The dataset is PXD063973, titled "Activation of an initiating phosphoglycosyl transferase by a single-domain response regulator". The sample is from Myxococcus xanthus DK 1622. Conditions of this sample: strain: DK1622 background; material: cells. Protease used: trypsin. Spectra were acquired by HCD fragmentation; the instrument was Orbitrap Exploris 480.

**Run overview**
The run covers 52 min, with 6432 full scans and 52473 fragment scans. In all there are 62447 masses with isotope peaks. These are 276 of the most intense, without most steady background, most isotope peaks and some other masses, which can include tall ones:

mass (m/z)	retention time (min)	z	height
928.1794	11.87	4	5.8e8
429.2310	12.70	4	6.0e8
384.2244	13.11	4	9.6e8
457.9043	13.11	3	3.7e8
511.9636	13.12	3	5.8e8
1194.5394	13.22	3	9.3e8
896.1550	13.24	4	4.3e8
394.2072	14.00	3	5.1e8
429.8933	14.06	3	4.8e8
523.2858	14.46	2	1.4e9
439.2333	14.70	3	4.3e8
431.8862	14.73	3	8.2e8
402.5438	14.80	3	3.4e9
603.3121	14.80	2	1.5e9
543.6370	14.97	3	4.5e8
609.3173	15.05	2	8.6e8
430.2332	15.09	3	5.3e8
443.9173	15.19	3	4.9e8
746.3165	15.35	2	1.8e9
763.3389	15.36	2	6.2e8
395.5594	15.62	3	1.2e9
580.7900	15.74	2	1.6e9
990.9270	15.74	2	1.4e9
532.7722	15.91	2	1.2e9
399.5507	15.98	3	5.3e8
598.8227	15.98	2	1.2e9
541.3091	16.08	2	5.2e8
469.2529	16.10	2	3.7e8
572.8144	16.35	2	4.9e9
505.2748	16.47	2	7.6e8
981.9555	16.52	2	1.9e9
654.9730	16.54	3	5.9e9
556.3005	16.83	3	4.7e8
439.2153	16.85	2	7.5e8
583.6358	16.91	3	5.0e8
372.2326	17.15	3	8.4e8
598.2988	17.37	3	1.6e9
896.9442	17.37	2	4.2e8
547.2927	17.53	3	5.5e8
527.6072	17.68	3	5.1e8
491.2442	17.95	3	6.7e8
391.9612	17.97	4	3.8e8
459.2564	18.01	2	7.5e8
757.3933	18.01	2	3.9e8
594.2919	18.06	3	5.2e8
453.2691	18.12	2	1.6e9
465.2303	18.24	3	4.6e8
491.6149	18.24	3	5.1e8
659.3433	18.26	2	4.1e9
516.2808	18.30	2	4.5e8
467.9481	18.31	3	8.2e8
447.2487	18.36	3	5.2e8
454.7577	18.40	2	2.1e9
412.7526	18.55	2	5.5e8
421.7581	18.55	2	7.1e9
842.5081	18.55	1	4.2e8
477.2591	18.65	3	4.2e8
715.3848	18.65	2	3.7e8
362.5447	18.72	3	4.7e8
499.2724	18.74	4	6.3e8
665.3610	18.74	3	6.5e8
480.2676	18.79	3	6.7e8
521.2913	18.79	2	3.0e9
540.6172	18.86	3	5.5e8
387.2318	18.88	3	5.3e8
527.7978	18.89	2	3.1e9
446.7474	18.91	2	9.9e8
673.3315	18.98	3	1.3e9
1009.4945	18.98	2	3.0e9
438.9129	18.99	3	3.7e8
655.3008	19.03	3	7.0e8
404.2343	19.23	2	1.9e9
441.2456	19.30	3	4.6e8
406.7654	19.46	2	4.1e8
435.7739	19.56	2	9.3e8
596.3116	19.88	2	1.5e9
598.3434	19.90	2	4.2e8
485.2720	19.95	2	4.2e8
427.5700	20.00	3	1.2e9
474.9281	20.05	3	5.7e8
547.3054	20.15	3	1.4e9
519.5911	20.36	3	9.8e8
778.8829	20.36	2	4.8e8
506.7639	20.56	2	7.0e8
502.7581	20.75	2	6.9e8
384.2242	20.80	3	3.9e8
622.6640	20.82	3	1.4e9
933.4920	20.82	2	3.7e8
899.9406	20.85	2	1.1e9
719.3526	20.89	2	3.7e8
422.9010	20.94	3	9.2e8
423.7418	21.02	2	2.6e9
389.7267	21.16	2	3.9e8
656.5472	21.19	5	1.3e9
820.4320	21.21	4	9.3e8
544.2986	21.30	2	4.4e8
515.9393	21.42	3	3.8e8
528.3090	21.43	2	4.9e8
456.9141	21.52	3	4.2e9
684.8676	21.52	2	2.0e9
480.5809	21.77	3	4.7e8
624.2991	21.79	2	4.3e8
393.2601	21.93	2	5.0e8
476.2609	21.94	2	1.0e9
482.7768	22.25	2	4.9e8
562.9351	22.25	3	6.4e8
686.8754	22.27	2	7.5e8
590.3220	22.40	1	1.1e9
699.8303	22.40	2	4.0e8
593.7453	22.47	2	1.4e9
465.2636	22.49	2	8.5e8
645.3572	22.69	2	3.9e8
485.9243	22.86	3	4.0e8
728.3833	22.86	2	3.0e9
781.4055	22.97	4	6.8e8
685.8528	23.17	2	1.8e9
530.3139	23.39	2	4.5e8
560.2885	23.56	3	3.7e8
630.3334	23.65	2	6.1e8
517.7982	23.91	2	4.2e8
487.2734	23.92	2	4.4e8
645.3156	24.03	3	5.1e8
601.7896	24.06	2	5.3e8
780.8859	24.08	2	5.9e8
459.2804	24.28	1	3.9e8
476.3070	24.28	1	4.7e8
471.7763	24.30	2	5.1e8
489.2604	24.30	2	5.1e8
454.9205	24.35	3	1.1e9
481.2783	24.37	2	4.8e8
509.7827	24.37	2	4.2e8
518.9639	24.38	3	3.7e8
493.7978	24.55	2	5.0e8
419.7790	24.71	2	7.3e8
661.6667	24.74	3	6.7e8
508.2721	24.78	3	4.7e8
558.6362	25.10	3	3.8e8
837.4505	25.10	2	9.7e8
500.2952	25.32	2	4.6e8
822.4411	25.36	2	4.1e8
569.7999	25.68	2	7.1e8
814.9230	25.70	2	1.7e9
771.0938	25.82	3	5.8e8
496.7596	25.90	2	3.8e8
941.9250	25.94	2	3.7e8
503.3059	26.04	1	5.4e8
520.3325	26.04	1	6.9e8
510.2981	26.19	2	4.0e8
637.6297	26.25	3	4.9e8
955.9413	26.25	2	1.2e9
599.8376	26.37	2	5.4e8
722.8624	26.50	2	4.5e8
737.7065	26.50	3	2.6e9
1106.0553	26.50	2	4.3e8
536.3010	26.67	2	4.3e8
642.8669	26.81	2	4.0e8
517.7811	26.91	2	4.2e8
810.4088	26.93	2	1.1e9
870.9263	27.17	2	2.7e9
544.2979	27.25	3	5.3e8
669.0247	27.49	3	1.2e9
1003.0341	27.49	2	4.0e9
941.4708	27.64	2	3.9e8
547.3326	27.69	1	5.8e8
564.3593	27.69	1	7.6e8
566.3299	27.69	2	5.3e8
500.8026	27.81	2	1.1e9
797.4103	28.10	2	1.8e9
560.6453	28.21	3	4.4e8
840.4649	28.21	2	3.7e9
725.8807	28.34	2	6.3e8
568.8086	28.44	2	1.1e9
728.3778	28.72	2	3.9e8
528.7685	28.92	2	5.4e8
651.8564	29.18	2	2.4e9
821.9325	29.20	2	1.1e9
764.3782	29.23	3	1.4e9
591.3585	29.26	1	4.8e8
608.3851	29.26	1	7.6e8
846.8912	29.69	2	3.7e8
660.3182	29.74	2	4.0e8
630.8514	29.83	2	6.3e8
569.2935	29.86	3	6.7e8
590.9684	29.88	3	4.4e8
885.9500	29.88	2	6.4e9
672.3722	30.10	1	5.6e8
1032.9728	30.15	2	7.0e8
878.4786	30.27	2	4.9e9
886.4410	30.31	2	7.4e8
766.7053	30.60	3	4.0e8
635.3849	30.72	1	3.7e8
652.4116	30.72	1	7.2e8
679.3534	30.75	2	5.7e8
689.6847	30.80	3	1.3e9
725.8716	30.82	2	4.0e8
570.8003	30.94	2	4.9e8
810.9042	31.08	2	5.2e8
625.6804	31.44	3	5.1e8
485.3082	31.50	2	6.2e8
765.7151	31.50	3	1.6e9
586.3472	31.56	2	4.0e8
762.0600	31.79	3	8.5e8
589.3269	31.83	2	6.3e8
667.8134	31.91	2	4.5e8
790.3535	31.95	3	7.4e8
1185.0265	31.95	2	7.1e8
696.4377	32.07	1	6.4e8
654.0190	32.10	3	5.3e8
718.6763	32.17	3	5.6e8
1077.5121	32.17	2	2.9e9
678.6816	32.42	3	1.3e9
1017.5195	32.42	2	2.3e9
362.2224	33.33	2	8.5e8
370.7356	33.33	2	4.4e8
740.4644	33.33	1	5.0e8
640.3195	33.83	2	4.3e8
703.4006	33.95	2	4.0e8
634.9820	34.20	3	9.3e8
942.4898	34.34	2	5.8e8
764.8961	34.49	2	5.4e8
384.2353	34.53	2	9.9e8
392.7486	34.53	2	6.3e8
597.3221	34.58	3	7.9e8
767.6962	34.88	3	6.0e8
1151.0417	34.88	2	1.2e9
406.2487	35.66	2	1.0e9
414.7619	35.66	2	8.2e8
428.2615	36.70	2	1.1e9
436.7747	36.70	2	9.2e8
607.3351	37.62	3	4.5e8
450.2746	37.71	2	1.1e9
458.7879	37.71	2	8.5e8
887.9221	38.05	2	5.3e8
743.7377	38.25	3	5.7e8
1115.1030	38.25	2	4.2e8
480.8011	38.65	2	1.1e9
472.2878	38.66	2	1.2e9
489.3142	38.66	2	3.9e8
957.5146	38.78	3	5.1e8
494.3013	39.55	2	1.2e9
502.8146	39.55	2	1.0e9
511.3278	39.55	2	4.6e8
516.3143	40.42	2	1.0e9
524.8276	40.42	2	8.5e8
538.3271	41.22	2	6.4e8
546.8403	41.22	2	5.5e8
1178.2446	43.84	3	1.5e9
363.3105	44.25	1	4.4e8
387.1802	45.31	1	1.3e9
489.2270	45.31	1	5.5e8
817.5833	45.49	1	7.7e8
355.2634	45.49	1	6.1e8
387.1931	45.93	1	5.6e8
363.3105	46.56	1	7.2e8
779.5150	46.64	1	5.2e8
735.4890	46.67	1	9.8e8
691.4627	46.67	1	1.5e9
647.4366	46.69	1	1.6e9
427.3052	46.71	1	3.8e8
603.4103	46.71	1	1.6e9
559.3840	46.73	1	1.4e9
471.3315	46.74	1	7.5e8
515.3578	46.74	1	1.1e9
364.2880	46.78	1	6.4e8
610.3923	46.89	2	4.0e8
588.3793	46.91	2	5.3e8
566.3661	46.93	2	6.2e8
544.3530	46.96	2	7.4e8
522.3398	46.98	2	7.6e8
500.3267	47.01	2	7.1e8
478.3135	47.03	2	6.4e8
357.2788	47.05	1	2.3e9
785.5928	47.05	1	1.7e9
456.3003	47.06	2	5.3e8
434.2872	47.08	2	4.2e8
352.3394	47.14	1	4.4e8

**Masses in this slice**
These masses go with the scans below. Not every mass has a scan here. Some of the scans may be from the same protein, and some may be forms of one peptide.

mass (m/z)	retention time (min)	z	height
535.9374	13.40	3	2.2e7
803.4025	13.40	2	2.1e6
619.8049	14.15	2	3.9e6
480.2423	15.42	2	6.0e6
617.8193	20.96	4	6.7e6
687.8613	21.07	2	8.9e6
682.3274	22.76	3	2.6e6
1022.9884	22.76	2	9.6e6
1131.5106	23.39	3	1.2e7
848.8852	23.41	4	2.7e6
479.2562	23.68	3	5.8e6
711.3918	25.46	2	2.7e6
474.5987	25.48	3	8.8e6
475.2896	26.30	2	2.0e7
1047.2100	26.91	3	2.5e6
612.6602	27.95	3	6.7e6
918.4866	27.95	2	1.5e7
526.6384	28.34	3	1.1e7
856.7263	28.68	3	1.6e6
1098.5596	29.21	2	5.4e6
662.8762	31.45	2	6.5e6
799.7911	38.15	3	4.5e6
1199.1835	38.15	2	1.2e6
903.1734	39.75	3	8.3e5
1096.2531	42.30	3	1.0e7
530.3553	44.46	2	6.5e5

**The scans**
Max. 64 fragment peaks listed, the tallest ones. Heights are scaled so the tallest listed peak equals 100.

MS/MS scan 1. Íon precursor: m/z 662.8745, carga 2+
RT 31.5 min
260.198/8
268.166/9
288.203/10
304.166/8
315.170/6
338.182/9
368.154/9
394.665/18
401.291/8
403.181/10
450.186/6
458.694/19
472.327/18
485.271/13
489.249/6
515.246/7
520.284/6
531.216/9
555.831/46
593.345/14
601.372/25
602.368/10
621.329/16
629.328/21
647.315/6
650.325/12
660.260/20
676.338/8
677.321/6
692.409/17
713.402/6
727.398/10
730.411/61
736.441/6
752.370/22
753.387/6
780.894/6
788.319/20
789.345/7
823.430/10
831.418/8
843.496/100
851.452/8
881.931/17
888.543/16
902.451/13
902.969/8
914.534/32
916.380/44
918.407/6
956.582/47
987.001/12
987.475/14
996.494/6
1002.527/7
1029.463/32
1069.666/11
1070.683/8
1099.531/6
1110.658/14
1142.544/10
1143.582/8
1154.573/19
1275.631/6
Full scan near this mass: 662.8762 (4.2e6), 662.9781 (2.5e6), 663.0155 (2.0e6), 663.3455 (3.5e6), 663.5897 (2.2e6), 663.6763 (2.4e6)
Peak identities: 730.411 y6, 843.496 y7, 914.534 y8, 1110.658 y10, 555.831 y10++, 268.166 PVA internal
Candidate sequences:
  DVPVALQQVLDK (confidence 0.80)
Source protein: Serine/threonine-protein kinase pkn6 (pkn6, P54738), if the peptide is right

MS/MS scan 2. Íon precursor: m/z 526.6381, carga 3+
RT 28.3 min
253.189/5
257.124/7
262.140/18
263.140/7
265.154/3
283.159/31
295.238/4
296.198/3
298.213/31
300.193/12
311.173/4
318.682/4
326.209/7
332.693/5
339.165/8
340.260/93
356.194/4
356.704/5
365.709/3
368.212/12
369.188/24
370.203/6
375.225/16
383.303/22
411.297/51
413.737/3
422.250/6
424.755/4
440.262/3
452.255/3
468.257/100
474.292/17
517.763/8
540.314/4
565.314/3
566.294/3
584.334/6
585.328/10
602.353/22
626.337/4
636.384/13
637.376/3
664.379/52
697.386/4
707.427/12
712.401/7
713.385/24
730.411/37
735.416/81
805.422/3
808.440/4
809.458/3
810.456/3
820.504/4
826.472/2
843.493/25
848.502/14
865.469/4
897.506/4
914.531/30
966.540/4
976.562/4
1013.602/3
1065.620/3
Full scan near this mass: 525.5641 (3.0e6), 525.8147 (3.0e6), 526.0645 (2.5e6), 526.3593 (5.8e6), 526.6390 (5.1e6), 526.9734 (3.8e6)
Peak identities: 262.140 y2, 375.225 y3, 474.292 y4, 602.353 y5, 730.411 y6, 365.709 y6++, 843.493 y7, 422.250 y7++, 914.531 y8, 1013.602 y9, 369.188 b3, 468.257 b4, 565.314 b5, 283.159 b5++, 664.379 b6, 332.693 b6++, 735.416 b7, 368.212 b7++, 848.502 b8, 424.755 b8++, 976.562 b9, 585.328 y5-NH3, 712.401 y6-H2O, 713.385 y6-NH3, 356.704 y6-H2O++, 826.472 y7-NH3, 413.737 y7-NH3++, 897.506 y8-NH3, 440.262 a4, 636.384 a6, 820.504 a8, 257.124 QQ internal, 296.198 VPV internal, 356.194 QQV internal
Candidate sequences:
  RPDVPVALQQVLDK (confidence 0.99)
Source protein: Serine/threonine-protein kinase pkn6 (pkn6, P54738)

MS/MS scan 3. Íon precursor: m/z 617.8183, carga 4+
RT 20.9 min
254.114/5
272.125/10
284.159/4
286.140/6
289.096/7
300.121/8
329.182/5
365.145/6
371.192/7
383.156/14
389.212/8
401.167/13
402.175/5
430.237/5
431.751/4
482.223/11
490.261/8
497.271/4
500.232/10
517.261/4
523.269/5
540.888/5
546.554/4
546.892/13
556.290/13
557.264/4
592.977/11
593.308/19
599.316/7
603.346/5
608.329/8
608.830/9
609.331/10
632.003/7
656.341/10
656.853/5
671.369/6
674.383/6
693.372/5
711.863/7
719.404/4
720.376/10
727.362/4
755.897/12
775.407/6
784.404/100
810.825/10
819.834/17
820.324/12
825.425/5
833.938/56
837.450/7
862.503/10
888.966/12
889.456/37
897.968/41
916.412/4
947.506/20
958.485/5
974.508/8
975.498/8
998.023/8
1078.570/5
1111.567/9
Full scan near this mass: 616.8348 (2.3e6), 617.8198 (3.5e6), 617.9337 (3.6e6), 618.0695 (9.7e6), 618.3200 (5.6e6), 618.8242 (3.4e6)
Peak identities: 389.212 y4, 490.261 y5, 603.346 y6, 674.383 y7, 837.450 y8, 974.508 y9, 1111.567 y10, 556.290 y10++, 371.192 y10+++, 656.341 y12++, 720.376 y13++, 755.897 y14++, 784.404 y15++, 523.269 y15+++, 833.938 y16++, 897.968 y17++, 947.506 y18++, 632.003 y18+++, 998.023 y19++, 286.140 b3, 958.485 b10, 329.182 y7-NH3++, 711.863 y13-NH3++, 775.407 y15-H2O++, 825.425 y16-NH3++, 888.966 y17-H2O++, 889.456 y17-NH3++, 557.264 b6-H2O
Candidate sequences:
  GVESTTVQVGAQTVHHYALTGQGK (confidence 0.99)
Source protein: Hydrolase, alpha/beta fold family (MXAN_5745, Q1D0E1)

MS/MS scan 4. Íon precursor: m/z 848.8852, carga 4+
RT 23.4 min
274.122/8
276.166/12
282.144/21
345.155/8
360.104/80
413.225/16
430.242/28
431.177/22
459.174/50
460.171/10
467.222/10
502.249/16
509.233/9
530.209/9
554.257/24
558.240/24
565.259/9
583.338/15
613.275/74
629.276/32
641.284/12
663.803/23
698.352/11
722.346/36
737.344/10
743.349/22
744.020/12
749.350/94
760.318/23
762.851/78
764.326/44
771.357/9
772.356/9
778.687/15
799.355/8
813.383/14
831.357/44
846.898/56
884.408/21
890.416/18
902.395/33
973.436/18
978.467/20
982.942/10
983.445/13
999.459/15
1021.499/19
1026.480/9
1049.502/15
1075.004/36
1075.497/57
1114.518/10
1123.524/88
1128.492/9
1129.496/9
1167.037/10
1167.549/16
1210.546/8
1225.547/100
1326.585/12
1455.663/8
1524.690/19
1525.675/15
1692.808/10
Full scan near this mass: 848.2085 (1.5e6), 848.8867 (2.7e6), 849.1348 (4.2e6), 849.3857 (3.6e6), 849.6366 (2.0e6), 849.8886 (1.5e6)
Peak identities: 276.166 y2, 413.225 y3, 583.338 y5, 698.352 y6, 813.383 y7, 884.408 y8, 999.459 y9, 1128.492 y10, 1225.547 y11, 613.275 y11++, 1326.585 y12, 663.803 y12++, 1524.690 y14, 762.851 y14++, 1692.808 y16, 846.898 y16++, 890.416 y17++, 982.942 y20++, 1026.480 y21++, 1075.004 y22++, 1123.524 y23++, 749.350 y23+++, 1167.037 y24++, 1210.546 y25++, 360.104 b3, 459.174 b4, 558.240 b5, 629.276 b6, 760.318 b7, 831.357 b8, 902.395 b9, 973.436 b10, 1114.518 y23-H2O++, 1129.496 b12-H2O, 431.177 a4, 274.122 AMA internal, 282.144 SPP internal, 467.222 PPSGGA internal, 983.445 y20++ isotope, 1075.497 y22++ isotope
Candidate sequences:
  DEDVVAMAAASSPPSGGASPAPTTPEDADDAVHTR (confidence 0.99)
Source protein: Serine/threonine-protein kinase pkn6 (pkn6, P54738)

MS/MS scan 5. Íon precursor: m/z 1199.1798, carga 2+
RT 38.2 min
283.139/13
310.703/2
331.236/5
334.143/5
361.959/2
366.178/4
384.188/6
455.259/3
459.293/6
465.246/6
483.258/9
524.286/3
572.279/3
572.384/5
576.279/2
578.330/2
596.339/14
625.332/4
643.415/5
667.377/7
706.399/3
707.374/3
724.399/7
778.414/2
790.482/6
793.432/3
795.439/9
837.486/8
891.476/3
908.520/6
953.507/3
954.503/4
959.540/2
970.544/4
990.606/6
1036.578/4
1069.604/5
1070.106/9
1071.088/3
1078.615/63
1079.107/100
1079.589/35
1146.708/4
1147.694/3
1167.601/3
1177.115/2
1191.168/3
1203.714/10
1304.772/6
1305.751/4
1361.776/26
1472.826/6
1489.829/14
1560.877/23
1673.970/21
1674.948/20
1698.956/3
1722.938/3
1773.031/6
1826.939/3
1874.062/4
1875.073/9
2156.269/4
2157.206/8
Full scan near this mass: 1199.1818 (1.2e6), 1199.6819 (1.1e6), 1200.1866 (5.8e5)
Peak identities: 331.236 y3, 459.293 y4, 572.384 y5, 643.415 y6, 790.482 y7, 990.606 y9, 1146.708 y11, 1203.714 y12, 1304.772 y13, 1361.776 y14, 1489.829 y15, 1560.877 y16, 1673.970 y17, 1773.031 y18, 1874.062 y19, 1078.615 y22++, 524.286 b5, 625.332 b6, 724.399 b7, 837.486 b8, 908.520 b9, 1036.578 b10, 1472.826 y15-NH3, 1069.604 y22-H2O++, 1070.106 y22-NH3++, 706.399 b7-H2O, 707.374 b7-NH3, 891.476 b9-NH3, 283.139 QPG internal, 384.188 PGQT internal, 483.258 PGQTV internal, 596.339 PGQTVL internal, 1875.073 y19 isotope
Candidate sequences:
  LQPGQTVLAQGTGGVSIFALQLAK (confidence 0.99)
Source protein: Oxidoreductase, zinc-binding dehydrogenase family (MXAN_2282, Q1DA20)

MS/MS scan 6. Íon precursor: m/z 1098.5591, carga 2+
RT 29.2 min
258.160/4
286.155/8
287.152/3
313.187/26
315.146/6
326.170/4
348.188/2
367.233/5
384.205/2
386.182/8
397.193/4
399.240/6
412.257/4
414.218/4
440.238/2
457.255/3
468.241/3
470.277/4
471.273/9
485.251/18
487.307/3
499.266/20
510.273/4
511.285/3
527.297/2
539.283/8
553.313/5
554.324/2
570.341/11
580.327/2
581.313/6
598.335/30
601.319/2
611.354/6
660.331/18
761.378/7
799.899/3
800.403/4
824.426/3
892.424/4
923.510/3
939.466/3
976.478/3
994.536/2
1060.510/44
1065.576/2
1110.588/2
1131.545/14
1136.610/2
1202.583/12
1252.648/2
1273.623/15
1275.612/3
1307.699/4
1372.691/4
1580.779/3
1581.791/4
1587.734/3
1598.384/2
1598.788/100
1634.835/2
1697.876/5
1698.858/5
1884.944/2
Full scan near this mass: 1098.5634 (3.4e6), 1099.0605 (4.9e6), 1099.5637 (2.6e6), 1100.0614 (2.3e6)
Peak identities: 348.188 y4, 660.331 y7, 761.378 y8, 892.424 y9, 1060.510 y11, 1131.545 y12, 1202.583 y13, 1273.623 y14, 1372.691 y15, 1598.788 y17, 799.899 y17++, 313.187 b3, 499.266 b4, 598.335 b5, 824.426 b7, 994.536 b9, 1065.576 b10, 1136.610 b11, 1580.779 y17-H2O, 580.327 b5-H2O, 581.313 b5-NH3, 471.273 a4, 570.341 a5, 258.160 WV-CO internal, 286.155 WV internal, 287.152 QW-CO internal, 315.146 QW internal, 326.170 VPE internal, 386.182 AQW internal, 485.251 AQWV internal, 539.283 PEVAAA internal, 800.403 y17++ isotope, 1581.791 y17-H2O isotope
Candidate sequences:
  IAQWVPEVAAAPAMTPSQGGSK (confidence 0.99)
Source protein: Serine/threonine-protein kinase pkn6 (pkn6, P54738)

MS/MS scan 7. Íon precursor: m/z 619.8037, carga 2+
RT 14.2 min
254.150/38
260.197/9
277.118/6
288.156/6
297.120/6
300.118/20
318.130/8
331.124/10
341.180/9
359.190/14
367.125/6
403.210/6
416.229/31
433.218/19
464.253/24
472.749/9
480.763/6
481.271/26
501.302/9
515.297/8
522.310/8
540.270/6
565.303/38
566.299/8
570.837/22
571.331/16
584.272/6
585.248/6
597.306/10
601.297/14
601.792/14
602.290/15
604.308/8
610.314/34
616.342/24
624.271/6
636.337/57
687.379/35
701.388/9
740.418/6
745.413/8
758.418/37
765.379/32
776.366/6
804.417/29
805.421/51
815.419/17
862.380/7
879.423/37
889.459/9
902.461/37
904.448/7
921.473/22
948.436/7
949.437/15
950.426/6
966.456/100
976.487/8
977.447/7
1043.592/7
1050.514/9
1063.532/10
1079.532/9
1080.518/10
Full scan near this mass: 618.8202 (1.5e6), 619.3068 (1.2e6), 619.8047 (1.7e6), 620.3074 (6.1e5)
Peak identities: 416.229 y4, 515.297 y5, 616.342 y6, 687.379 y7, 758.418 y8, 921.473 y9, 1050.514 y10, 318.130 b3, 740.418 y8-H2O, 904.448 y9-NH3, 300.118 b3-H2O
Candidate sequences:
  STEYAATVPSGR (confidence 0.99)
Source protein: Serine/threonine-protein kinase pkn6 (pkn6, P54738)

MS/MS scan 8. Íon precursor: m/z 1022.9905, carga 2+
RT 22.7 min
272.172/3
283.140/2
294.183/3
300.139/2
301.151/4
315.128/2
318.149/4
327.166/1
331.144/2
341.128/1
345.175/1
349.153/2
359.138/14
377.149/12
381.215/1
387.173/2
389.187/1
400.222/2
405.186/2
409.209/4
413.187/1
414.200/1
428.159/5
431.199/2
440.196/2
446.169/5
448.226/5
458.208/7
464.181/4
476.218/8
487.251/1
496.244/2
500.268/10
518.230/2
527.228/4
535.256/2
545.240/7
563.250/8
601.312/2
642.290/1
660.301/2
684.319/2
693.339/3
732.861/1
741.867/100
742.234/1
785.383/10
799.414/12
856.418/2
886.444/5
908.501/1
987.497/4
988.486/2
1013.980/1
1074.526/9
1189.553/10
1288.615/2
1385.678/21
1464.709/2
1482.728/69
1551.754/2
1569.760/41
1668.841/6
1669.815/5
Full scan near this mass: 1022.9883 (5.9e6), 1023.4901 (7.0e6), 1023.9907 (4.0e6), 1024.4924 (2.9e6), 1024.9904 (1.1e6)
Peak identities: 272.172 y2, 500.268 y4, 601.312 y5, 799.414 y7, 886.444 y8, 987.497 y9, 1074.526 y10, 1189.553 y11, 1288.615 y12, 1385.678 y13, 693.339 y13++, 1482.728 y14, 741.867 y14++, 1569.760 y15, 785.383 y15++, 1668.841 y16, 377.149 b4, 476.218 b5, 563.250 b6, 660.301 b7, 856.418 b9, 1464.709 y14-H2O, 732.861 y14-H2O++, 1551.754 y15-H2O, 359.138 b4-H2O, 458.208 b5-H2O, 545.240 b6-H2O, 642.290 b7-H2O, 349.153 a4, 448.226 a5, 535.256 a6, 1013.980 p-H2O++, 294.183 PPV internal, 300.139 SMV-H2O internal, 318.149 SMV internal, 381.215 VSPP internal, 389.187 ASMV internal, 409.209 PPVD internal, 431.199 TTPM internal, 496.244 PPVDS internal
Candidate sequences:
  SASMVSPPVDSTSPTTPMPR (confidence 0.99)
Source protein: Serine/threonine-protein kinase pkn6 (pkn6, P54738)

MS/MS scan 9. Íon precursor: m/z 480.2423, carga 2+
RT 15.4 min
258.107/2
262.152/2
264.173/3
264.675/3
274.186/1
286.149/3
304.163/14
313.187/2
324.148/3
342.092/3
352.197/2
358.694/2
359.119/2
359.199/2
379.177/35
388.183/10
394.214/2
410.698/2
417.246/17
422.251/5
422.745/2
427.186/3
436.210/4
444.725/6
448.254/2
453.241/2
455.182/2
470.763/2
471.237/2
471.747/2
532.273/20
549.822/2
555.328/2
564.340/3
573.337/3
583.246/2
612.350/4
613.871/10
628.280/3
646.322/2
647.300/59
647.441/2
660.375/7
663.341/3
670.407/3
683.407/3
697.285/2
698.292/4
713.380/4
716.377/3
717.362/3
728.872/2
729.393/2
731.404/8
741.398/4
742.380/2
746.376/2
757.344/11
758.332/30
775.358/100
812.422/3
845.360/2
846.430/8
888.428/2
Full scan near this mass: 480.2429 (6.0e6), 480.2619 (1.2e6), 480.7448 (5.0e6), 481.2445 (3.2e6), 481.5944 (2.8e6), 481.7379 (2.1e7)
Peak identities: 304.163 y2, 417.246 y3, 532.273 y4, 647.300 y5, 775.358 y6, 388.183 y6++, 444.725 y7++, 313.187 b3, 286.149 y2-H2O, 757.344 y6-H2O, 758.332 y6-NH3, 379.177 y6-H2O++, 436.210 y7-NH3++, 471.237 p-H2O++, 359.119 QDD internal
Candidate sequences:
  ALQDDLER (confidence 0.99)
Source protein: Serine/threonine-protein kinase pkn6 (pkn6, P54738)

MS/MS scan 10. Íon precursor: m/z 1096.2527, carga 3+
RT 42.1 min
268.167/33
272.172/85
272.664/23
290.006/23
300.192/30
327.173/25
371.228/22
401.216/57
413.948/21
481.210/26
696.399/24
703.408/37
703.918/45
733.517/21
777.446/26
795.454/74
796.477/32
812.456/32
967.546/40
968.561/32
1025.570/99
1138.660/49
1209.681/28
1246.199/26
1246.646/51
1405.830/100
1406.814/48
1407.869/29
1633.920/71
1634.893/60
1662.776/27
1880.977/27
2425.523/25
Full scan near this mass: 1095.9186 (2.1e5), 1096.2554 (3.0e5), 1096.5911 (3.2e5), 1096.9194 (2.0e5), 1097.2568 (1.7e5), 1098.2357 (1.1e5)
Peak identities: 272.172 y2, 401.216 y3, 812.456 y7, 968.561 y9, 1025.570 y10, 1138.660 y11, 1209.681 y12, 1405.830 y14, 703.408 y14++, 1633.920 y16, 300.192 b3, 371.228 b4, 696.399 b7, 795.454 b8, 777.446 b8-H2O, 268.167 VAP internal
Candidate sequences:
  SLVAPVEVPADSTSPTTPMPVAIGGVVQALEPR at M+1 (confidence 0.90)
Source protein: Serine/threonine-protein kinase pkn6 (pkn6, P54738)

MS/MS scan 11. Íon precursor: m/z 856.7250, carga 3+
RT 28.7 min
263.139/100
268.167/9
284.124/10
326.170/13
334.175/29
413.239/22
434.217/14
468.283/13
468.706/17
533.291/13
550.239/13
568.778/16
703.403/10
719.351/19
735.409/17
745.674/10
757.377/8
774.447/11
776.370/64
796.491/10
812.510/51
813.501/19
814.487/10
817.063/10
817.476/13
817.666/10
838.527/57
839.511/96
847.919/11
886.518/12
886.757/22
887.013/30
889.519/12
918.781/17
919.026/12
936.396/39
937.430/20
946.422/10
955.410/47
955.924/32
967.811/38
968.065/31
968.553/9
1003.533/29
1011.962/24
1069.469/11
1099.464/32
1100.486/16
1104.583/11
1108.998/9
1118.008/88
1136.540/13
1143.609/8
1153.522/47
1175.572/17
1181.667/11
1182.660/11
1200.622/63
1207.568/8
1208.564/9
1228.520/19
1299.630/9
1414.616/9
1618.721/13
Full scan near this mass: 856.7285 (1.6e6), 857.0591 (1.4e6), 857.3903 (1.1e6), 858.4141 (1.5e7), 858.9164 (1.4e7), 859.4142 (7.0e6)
Peak identities: 434.217 y3, 533.291 y4, 719.351 y6, 776.370 y7, 936.396 y8, 468.706 y8++, 1099.464 y9, 550.239 y9++, 1228.520 y10, 1414.616 y12, 1618.721 y14, 955.410 y17++, 1011.962 y18++, 1069.469 y19++, 1118.008 y20++, 745.674 y20+++, 1153.522 y21++, 263.139 b2, 334.175 b3, 946.422 y17-H2O++, 1108.998 y20-H2O++, 1136.540 b11-H2O, 568.778 b11-H2O++, 268.167 LPG internal, 284.124 APD internal, 326.170 PDL internal
Candidate sequences:
  VYAPDLPGHGFSVEYC[Carbamidomethyl]GGEVC[Carbamidomethyl]VR (confidence 0.99)
Source protein: Hydrolase, alpha/beta fold family (MXAN_5745, Q1D0E1)

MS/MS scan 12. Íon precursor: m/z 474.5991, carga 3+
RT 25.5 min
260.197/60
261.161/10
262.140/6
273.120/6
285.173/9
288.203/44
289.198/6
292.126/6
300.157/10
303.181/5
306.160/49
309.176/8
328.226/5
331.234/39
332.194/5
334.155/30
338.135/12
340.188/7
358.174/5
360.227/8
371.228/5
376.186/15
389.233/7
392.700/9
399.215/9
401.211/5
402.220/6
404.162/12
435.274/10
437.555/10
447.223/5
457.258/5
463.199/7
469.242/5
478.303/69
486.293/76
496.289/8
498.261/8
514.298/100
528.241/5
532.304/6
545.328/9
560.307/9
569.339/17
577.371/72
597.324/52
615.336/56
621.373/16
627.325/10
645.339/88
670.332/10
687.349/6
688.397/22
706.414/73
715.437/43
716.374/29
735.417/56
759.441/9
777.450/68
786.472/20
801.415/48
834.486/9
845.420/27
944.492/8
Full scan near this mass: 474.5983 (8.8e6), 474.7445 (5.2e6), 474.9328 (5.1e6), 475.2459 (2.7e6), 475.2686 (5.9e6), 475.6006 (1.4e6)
Peak identities: 331.234 y3, 478.303 y4, 577.371 y5, 706.414 y6, 777.450 y7, 389.233 y7++, 514.298 b6, 645.339 b7, 716.374 b8, 845.420 b9, 944.492 b10, 688.397 y6-H2O, 759.441 y7-H2O, 496.289 b6-H2O, 627.325 b7-H2O, 261.161 FL internal, 273.120 ASGG internal, 300.157 AEV internal, 358.174 EVF-H2O internal, 360.227 VFL internal, 376.186 EVF internal, 447.223 AEVF internal
Candidate sequences:
  KLASGGMAEVFLAK (confidence 0.90)
Source protein: Serine/threonine-protein kinase pkn6 (pkn6, P54738)
Probably co-isolated: FWEPELK/2 at m/z 474.74, with 260.197 y2, 334.155 b2, 463.199 b3, 486.293 y4, 615.336 y5, 801.415 y6

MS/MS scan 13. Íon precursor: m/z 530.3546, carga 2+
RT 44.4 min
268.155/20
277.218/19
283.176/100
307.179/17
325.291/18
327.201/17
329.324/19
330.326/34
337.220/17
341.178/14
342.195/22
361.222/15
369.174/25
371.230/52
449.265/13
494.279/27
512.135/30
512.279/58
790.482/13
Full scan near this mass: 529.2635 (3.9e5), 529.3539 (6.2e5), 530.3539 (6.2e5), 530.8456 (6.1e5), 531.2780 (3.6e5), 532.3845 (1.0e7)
Peak identities: no assignments
Candidate sequences: not identified

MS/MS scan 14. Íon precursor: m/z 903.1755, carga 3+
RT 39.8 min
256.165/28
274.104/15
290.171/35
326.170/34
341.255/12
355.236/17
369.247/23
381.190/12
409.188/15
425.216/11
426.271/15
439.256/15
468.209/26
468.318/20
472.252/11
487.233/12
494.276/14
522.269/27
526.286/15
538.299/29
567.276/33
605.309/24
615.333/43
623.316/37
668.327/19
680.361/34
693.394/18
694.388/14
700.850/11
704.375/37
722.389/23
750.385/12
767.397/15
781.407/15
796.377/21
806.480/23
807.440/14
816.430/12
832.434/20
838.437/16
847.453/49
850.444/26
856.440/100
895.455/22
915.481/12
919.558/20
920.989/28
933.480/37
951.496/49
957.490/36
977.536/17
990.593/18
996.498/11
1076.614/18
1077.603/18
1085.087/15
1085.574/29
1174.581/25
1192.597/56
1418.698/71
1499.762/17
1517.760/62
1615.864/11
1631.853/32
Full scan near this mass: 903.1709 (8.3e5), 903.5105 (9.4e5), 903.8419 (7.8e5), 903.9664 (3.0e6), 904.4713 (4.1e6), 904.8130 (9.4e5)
Peak identities: 693.394 y6, 806.480 y7, 919.558 y8, 990.593 y9, 1631.853 y15, 816.430 y15++, 1085.087 y21++, 256.165 b3, 369.247 b4, 468.318 b5, 694.388 y13-H2O++, 1517.760 y14-NH3, 807.440 y15-H2O++, 341.255 a4
Candidate sequences:
  ALALVAPAGAQLPEAENTALLNSFVVK (confidence 0.90)
Source protein: Hydrolase, alpha/beta fold family (MXAN_5745, Q1D0E1)

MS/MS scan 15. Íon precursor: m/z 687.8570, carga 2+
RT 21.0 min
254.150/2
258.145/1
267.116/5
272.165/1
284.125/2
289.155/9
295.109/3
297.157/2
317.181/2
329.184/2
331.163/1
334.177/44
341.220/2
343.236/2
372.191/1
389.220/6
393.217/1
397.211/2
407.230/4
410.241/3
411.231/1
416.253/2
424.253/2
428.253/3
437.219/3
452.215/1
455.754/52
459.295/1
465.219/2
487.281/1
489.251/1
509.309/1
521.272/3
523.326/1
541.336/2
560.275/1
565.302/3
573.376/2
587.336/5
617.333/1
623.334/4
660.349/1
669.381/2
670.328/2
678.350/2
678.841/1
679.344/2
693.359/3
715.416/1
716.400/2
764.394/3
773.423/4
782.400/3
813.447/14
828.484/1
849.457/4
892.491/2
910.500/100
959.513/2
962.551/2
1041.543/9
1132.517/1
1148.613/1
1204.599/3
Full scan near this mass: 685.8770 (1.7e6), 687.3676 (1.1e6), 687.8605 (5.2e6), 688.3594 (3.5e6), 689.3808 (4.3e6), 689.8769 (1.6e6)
Peak identities: 459.295 y4, 716.400 y6, 813.447 y7, 407.230 y7++, 910.500 y8, 455.754 y8++, 1041.543 y9, 521.272 y9++, 1204.599 y10, 334.177 b3, 465.219 b4, 329.184 y3-NH3, 892.491 y8-H2O, 437.219 a4, 678.841 p-H2O++, 679.344 p-NH3++, 267.116 YM-CO internal, 295.109 YM internal, 452.215 PPEQ internal, 565.302 PPEQL internal, 693.359 PPEQLQ internal
Candidate sequences:
  VAYMPPEQLQAK (confidence 0.99)
Source protein: Serine/threonine-protein kinase pkn6 (pkn6, P54738)

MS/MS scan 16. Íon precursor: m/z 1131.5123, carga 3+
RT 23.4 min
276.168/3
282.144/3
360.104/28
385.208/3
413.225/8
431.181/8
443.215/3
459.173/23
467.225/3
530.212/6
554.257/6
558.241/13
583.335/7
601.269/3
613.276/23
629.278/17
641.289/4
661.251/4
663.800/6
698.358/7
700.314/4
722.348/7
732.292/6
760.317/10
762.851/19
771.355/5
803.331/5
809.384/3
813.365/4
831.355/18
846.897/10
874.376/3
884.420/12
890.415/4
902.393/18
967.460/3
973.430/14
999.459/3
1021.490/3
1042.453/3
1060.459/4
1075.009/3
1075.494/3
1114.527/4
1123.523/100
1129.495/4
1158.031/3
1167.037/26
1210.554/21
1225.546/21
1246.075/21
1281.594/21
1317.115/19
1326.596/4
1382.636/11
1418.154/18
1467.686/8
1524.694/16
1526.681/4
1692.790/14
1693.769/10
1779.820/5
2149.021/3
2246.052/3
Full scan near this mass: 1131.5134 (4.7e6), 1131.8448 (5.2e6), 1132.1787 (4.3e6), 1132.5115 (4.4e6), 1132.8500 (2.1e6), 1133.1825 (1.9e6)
The same neutral mass as scan 4, at another charge and at about the same time. Shared peaks include scan 4's y14++, y16, y16++, y17++, y22++, y23++, y24++ and y25++.
Peak identities: 276.168 y2, 413.225 y3, 583.335 y5, 698.358 y6, 884.420 y8, 999.459 y9, 1225.546 y11, 613.276 y11++, 1326.596 y12, 663.800 y12++, 1524.694 y14, 762.851 y14++, 1692.790 y16, 846.897 y16++, 1779.820 y17, 890.415 y17++, 1075.009 y22++, 2246.052 y23, 1123.523 y23++, 1167.037 y24++, 1210.554 y25++, 1246.075 y26++, 1281.594 y27++, 1317.115 y28++, 1382.636 y29++, 1418.154 y30++, 1467.686 y31++, 360.104 b3, 459.173 b4, 558.241 b5, 629.278 b6, 760.317 b7, 831.355 b8, 902.393 b9, 973.430 b10, 1060.459 b11, 1114.527 y23-H2O++, 1158.031 y24-H2O++, 1042.453 b11-H2O, 1129.495 b12-H2O, 431.181 a4, 282.144 SPP internal, 385.208 DVVA internal, 443.215 EDVV internal, 467.225 PPSGGA internal
Candidate sequences:
  DEDVVAMAAASSPPSGGASPAPTTPEDADDAVHTR (confidence 0.99)
Source protein: Serine/threonine-protein kinase pkn6 (pkn6, P54738)

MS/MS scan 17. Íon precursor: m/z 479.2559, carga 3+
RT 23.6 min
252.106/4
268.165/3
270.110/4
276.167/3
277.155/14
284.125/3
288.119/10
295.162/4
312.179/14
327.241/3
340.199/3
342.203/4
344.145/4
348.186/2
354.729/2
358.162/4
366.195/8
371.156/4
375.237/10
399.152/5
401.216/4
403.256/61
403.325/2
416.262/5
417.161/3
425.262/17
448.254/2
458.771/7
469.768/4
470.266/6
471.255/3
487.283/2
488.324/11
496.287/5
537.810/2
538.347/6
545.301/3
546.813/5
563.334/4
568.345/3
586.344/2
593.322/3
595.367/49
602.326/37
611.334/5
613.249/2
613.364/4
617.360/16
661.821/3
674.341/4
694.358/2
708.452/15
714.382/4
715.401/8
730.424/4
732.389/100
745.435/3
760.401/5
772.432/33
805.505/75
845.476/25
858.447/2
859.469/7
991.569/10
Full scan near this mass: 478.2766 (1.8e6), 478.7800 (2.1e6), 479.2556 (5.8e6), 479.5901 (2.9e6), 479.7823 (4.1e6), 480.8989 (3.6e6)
Peak identities: 312.179 y2, 425.262 y3, 538.347 y4, 595.367 y5, 708.452 y6, 354.729 y6++, 805.505 y7, 403.256 y7++, 991.569 y9, 496.287 y9++, 546.813 y10++, 611.334 y11++, 344.145 b3, 458.771 y8-H2O++, 487.283 y9-H2O++, 537.810 y10-H2O++, 602.326 y11-H2O++, 613.249 b6-H2O, 268.165 PLG internal, 270.110 ETG-H2O internal, 284.125 GEP internal, 288.119 ETG internal, 417.161 ETGE internal
Candidate sequences:
  DVETGEPLGLIHR (confidence 0.99)
Source protein: Serine/threonine-protein kinase pkn6 (pkn6, P54738)
Probably co-isolated: LLDELVTR/2 at m/z 479.78, with 276.167 y2, 342.203 b3, 375.237 y3, 617.360 y5, 732.389 y6, 845.476 y7

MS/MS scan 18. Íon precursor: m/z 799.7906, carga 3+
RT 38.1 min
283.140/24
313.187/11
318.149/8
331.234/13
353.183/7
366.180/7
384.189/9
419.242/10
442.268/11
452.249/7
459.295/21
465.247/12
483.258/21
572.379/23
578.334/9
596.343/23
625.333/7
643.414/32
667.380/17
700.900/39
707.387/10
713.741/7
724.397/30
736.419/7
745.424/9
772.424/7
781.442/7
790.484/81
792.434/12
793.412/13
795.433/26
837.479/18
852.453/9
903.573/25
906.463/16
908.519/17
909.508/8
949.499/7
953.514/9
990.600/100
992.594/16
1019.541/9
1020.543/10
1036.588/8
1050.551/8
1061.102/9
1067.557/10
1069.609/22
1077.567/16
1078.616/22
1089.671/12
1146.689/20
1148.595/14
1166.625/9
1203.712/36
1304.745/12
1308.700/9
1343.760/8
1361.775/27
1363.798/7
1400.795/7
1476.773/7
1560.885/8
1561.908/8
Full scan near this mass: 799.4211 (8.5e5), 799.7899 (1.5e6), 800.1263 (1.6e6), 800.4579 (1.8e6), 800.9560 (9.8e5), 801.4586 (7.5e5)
Same neutral mass as scan 5, in a different charge state and at about the same time. Shared peaks include that scan's y7, y9, y11, y12, y13, y14, y16 and y22++.
Peak identities: 331.234 y3, 459.295 y4, 572.379 y5, 643.414 y6, 790.484 y7, 903.573 y8, 990.600 y9, 1089.671 y10, 1146.689 y11, 1203.712 y12, 1304.745 y13, 1361.775 y14, 745.424 y15++, 1560.885 y16, 1078.616 y22++, 625.333 b6, 724.397 b7, 837.479 b8, 908.519 b9, 1036.588 b10, 1308.700 b14, 442.268 y4-NH3, 1343.760 y14-H2O, 736.419 y15-H2O++, 772.424 y16-NH3++, 1069.609 y22-H2O++, 1019.541 b10-NH3, 1476.773 b16-H2O, 283.140 QPG internal, 313.187 LAQ internal, 384.189 PGQT internal, 483.258 PGQTV internal, 596.343 PGQTVL internal, 1020.543 b10-NH3 isotope
Candidate sequences:
  LQPGQTVLAQGTGGVSIFALQLAK (confidence 0.99)
Source protein: Oxidoreductase, zinc-binding dehydrogenase family (MXAN_2282, Q1DA20)

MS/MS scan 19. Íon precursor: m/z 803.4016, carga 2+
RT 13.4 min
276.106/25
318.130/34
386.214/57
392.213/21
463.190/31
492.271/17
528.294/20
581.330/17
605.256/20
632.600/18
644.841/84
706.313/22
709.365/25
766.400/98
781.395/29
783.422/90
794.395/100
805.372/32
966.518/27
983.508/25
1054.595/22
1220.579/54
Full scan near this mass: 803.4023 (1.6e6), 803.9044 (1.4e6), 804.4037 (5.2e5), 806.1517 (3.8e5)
Peak identities: 386.214 y4, 783.422 y8, 392.213 y8++, 492.271 y10++, 644.841 y13++, 709.365 y14++, 318.130 b3, 1220.579 b12, 766.400 y8-NH3, 966.518 y10-NH3, 605.256 b6-H2O, 805.372 b8-H2O, 794.395 p-H2O++
Candidate sequences:
  STEYAATVPSGRPGGR (confidence 0.90)
Source protein: Serine/threonine-protein kinase pkn6 (pkn6, P54738)

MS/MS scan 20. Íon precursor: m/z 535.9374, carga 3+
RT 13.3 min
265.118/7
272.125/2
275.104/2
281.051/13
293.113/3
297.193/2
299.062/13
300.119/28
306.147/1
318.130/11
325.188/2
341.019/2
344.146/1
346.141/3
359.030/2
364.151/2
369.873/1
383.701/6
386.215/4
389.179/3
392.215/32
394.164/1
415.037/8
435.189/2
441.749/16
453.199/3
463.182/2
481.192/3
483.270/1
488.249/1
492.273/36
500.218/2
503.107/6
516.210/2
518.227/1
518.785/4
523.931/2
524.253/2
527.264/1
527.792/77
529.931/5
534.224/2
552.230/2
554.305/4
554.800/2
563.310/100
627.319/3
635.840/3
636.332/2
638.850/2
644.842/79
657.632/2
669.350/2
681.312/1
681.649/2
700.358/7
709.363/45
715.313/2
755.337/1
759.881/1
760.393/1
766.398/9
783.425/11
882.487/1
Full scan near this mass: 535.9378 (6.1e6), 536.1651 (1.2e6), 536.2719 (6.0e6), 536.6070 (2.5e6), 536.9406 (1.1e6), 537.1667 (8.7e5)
Same neutral mass as scan 19, in a different charge state and at about the same time. The peaks in common include that scan's b3, y4, y8, y8++, y10++, y13++ and y14++.
Peak identities: 386.215 y4, 783.425 y8, 392.215 y8++, 882.487 y9, 441.749 y9++, 492.273 y10++, 527.792 y11++, 563.310 y12++, 644.842 y13++, 709.363 y14++, 759.881 y15++, 318.130 b3, 481.192 b4, 552.230 b5, 766.398 y8-NH3, 383.701 y8-NH3++, 483.270 y10-H2O++, 518.785 y11-H2O++, 554.305 y12-H2O++, 554.800 y12-NH3++, 635.840 y13-H2O++, 636.332 y13-NH3++, 700.358 y14-H2O++, 300.119 b3-H2O, 463.182 b4-H2O, 534.224 b5-H2O, 453.199 a4, 529.931 p-H2O+++, 265.118 EY-CO internal, 275.104 EY-H2O internal, 293.113 EY internal, 306.147 YAA internal, 346.141 EYA-H2O internal, 364.151 EYA internal, 394.164 TEY internal, 435.189 EYAA internal
Candidate sequences:
  STEYAATVPSGRPGGR (confidence 0.99)
Source protein: Serine/threonine-protein kinase pkn6 (pkn6, P54738)

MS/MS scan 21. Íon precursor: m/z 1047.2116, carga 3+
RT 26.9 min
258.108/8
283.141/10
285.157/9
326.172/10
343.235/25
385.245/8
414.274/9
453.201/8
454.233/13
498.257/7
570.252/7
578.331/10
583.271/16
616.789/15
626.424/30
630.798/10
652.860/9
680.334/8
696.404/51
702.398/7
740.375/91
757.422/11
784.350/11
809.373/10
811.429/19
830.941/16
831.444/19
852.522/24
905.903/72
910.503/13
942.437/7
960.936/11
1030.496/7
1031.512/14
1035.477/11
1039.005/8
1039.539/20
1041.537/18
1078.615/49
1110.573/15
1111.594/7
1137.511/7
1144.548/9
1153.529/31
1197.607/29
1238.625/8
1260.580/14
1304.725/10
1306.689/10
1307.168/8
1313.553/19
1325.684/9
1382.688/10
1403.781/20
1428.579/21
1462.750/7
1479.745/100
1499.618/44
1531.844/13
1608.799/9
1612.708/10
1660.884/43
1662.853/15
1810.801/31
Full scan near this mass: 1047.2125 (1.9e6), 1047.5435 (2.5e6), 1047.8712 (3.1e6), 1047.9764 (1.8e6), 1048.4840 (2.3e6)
Peak identities: 343.235 y3, 414.274 y4, 696.404 y7, 811.429 y8, 910.503 y9, 1039.539 y10, 1110.573 y11, 1197.607 y12, 1325.684 y14, 1382.688 y15, 1479.745 y16, 740.375 y16++, 1608.799 y17, 1031.512 y21++, 1144.548 y23++, 385.245 b4, 626.424 b6, 852.522 b8, 1078.615 b10, 1304.725 b12, 652.860 b12++, 1403.781 b13, 702.398 b13++, 1531.844 b14, 1660.884 b15, 830.941 b15++, 757.422 b14-H2O++, 1041.537 p-NH3+++, 258.108 QE internal, 283.141 PNA internal, 326.172 PEV internal, 453.201 PEPE internal, 454.233 PEVQ internal, 583.271 PEVQE internal, 831.444 b15++ isotope
Candidate sequences:
  LTGIKLPEPEPEVQEPGGASAEVDPNAAPVK (confidence 0.99)
Source protein: General secretion pathway protein C (gspC, Q1D9D9)

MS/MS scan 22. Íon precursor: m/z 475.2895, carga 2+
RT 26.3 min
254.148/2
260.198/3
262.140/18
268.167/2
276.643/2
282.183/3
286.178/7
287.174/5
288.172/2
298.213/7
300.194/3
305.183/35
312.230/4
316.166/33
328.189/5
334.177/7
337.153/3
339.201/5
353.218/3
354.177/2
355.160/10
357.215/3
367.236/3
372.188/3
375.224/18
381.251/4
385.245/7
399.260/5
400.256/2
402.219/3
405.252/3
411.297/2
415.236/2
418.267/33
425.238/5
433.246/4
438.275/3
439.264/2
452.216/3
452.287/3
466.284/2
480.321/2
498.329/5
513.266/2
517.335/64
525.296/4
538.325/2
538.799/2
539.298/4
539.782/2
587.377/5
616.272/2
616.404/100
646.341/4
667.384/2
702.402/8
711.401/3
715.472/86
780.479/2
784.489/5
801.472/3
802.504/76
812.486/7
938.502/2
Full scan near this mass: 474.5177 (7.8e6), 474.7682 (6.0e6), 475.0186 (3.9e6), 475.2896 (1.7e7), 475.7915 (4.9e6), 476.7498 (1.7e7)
Peak identities: 305.183 y3, 418.267 y4, 517.335 y5, 616.404 y6, 715.472 y7, 802.504 y8, 334.177 b3, 433.246 b4, 287.174 y3-H2O, 400.256 y4-H2O, 300.194 y6-NH3++, 784.489 y8-H2O, 316.166 b3-H2O, 415.236 b4-H2O, 405.252 a4, 466.284 p-H2O++, 268.167 SVV-H2O internal, 286.178 SVV internal, 298.213 VVV internal, 312.230 VVL internal, 385.245 SVVV internal, 399.260 VVLS internal, 411.297 VVVL internal
Candidate sequences:
  FSVVVLSAK (confidence 0.99)
Source protein: Glycosyl transferase family 1 (BHS09_14435, A0AAE6FZW8)
Probably co-isolated: QKDPETGKPLVDLVLDK/4 at m/z 474.52, with 262.140 y2, 372.188 b3, 375.224 y3, 587.377 y5, 702.402 y6, 801.472 y7

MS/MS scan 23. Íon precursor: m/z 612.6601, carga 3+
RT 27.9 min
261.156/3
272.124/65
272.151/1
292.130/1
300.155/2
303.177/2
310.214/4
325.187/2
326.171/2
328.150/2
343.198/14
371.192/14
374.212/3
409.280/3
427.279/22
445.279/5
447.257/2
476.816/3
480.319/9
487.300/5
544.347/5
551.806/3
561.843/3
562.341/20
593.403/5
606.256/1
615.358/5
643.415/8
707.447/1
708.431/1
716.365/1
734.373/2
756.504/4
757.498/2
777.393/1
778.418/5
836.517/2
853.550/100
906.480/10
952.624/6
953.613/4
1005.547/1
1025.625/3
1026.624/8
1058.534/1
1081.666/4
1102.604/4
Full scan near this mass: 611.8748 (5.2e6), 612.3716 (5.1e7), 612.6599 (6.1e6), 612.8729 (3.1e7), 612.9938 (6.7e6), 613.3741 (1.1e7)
Peak identities: 303.177 y2, 374.212 y3, 487.300 y4, 615.358 y5, 778.418 y6, 906.480 y8, 1005.547 y9, 1102.604 y10, 551.806 y10++, 447.257 b4, 734.373 b7, 1058.534 b11, 716.365 b7-H2O
Candidate sequences:
  FVLSTGEPVGAYQIAQR (confidence 0.90)
Source protein: Serine/threonine-protein kinase pkn6 (pkn6, P54738)
Probably co-isolated: AAEVPIVVAINK/2 at m/z 612.37, with 261.156 y2, 272.124 b3, 371.192 b4, 445.279 y4, 544.347 y5, 643.415 y6, 756.504 y7, 853.550 y8, 952.624 y9, 1081.666 y10

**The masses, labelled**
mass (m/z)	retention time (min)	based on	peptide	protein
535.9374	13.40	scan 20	STEYAATVPSGRPGGR	pkn6
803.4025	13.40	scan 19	STEYAATVPSGRPGGR	pkn6
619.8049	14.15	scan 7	STEYAATVPSGR	pkn6
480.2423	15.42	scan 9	ALQDDLER	pkn6
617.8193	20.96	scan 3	GVESTTVQVGAQTVHHYALTGQGK	Hydrolase, alpha/beta fold family (Q1D0E1)
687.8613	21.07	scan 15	VAYMPPEQLQAK	pkn6
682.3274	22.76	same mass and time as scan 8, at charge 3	SASMVSPPVDSTSPTTPMPR	pkn6
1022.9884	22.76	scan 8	SASMVSPPVDSTSPTTPMPR	pkn6
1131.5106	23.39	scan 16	DEDVVAMAAASSPPSGGASPAPTTPEDADDAVHTR	pkn6
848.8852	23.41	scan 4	DEDVVAMAAASSPPSGGASPAPTTPEDADDAVHTR	pkn6
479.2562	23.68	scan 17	DVETGEPLGLIHR	pkn6
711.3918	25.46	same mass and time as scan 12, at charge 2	KLASGGMAEVFLAK	pkn6
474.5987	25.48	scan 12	KLASGGMAEVFLAK	pkn6
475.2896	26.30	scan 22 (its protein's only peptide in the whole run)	FSVVVLSAK	Glycosyl transferase family 1 (A0AAE6FZW8) (rests on one peptide)
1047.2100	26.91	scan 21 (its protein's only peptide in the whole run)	LTGIKLPEPEPEVQEPGGASAEVDPNAAPVK	gspC (rests on one peptide)
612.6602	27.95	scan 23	FVLSTGEPVGAYQIAQR	pkn6
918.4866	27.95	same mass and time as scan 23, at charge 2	FVLSTGEPVGAYQIAQR	pkn6
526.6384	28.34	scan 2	RPDVPVALQQVLDK	pkn6
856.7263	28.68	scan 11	VYAPDLPGHGFSVEYC[Carbamidomethyl]GGEVC[Carbamidomethyl]VR	Hydrolase, alpha/beta fold family (Q1D0E1)
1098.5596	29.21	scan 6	IAQWVPEVAAAPAMTPSQGGSK	pkn6
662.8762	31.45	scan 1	DVPVALQQVLDK (uncertain)	pkn6, if the peptide is right
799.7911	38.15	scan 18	LQPGQTVLAQGTGGVSIFALQLAK	Oxidoreductase, zinc-binding dehydrogenase family (Q1DA20)
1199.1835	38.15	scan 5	LQPGQTVLAQGTGGVSIFALQLAK	Oxidoreductase, zinc-binding dehydrogenase family (Q1DA20)
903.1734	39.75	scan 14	ALALVAPAGAQLPEAENTALLNSFVVK	Hydrolase, alpha/beta fold family (Q1D0E1)
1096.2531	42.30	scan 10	SLVAPVEVPADSTSPTTPMPVAIGGVVQALEPR at M+1	pkn6
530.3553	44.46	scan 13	unlabelled	-

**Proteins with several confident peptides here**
- Scans 2, 4, 6, 7, 8, 9, 10, 12, 15, 16, 17, 19, 20 and 23: 12 peptides of Serine/threonine-protein kinase pkn6 (pkn6, P54738). These scans cover residues 11-24, 130-142, 183-194, 243-256, 271-317, 330-382 and 432-482 of its 710 residues. Scan 1 may belong here too.
- Scans 3, 11 and 14: 3 peptides of Hydrolase, alpha/beta fold family (MXAN_5745, Q1D0E1). These scans cover residues 19-42, 73-95 and 138-164 of its 286 residues.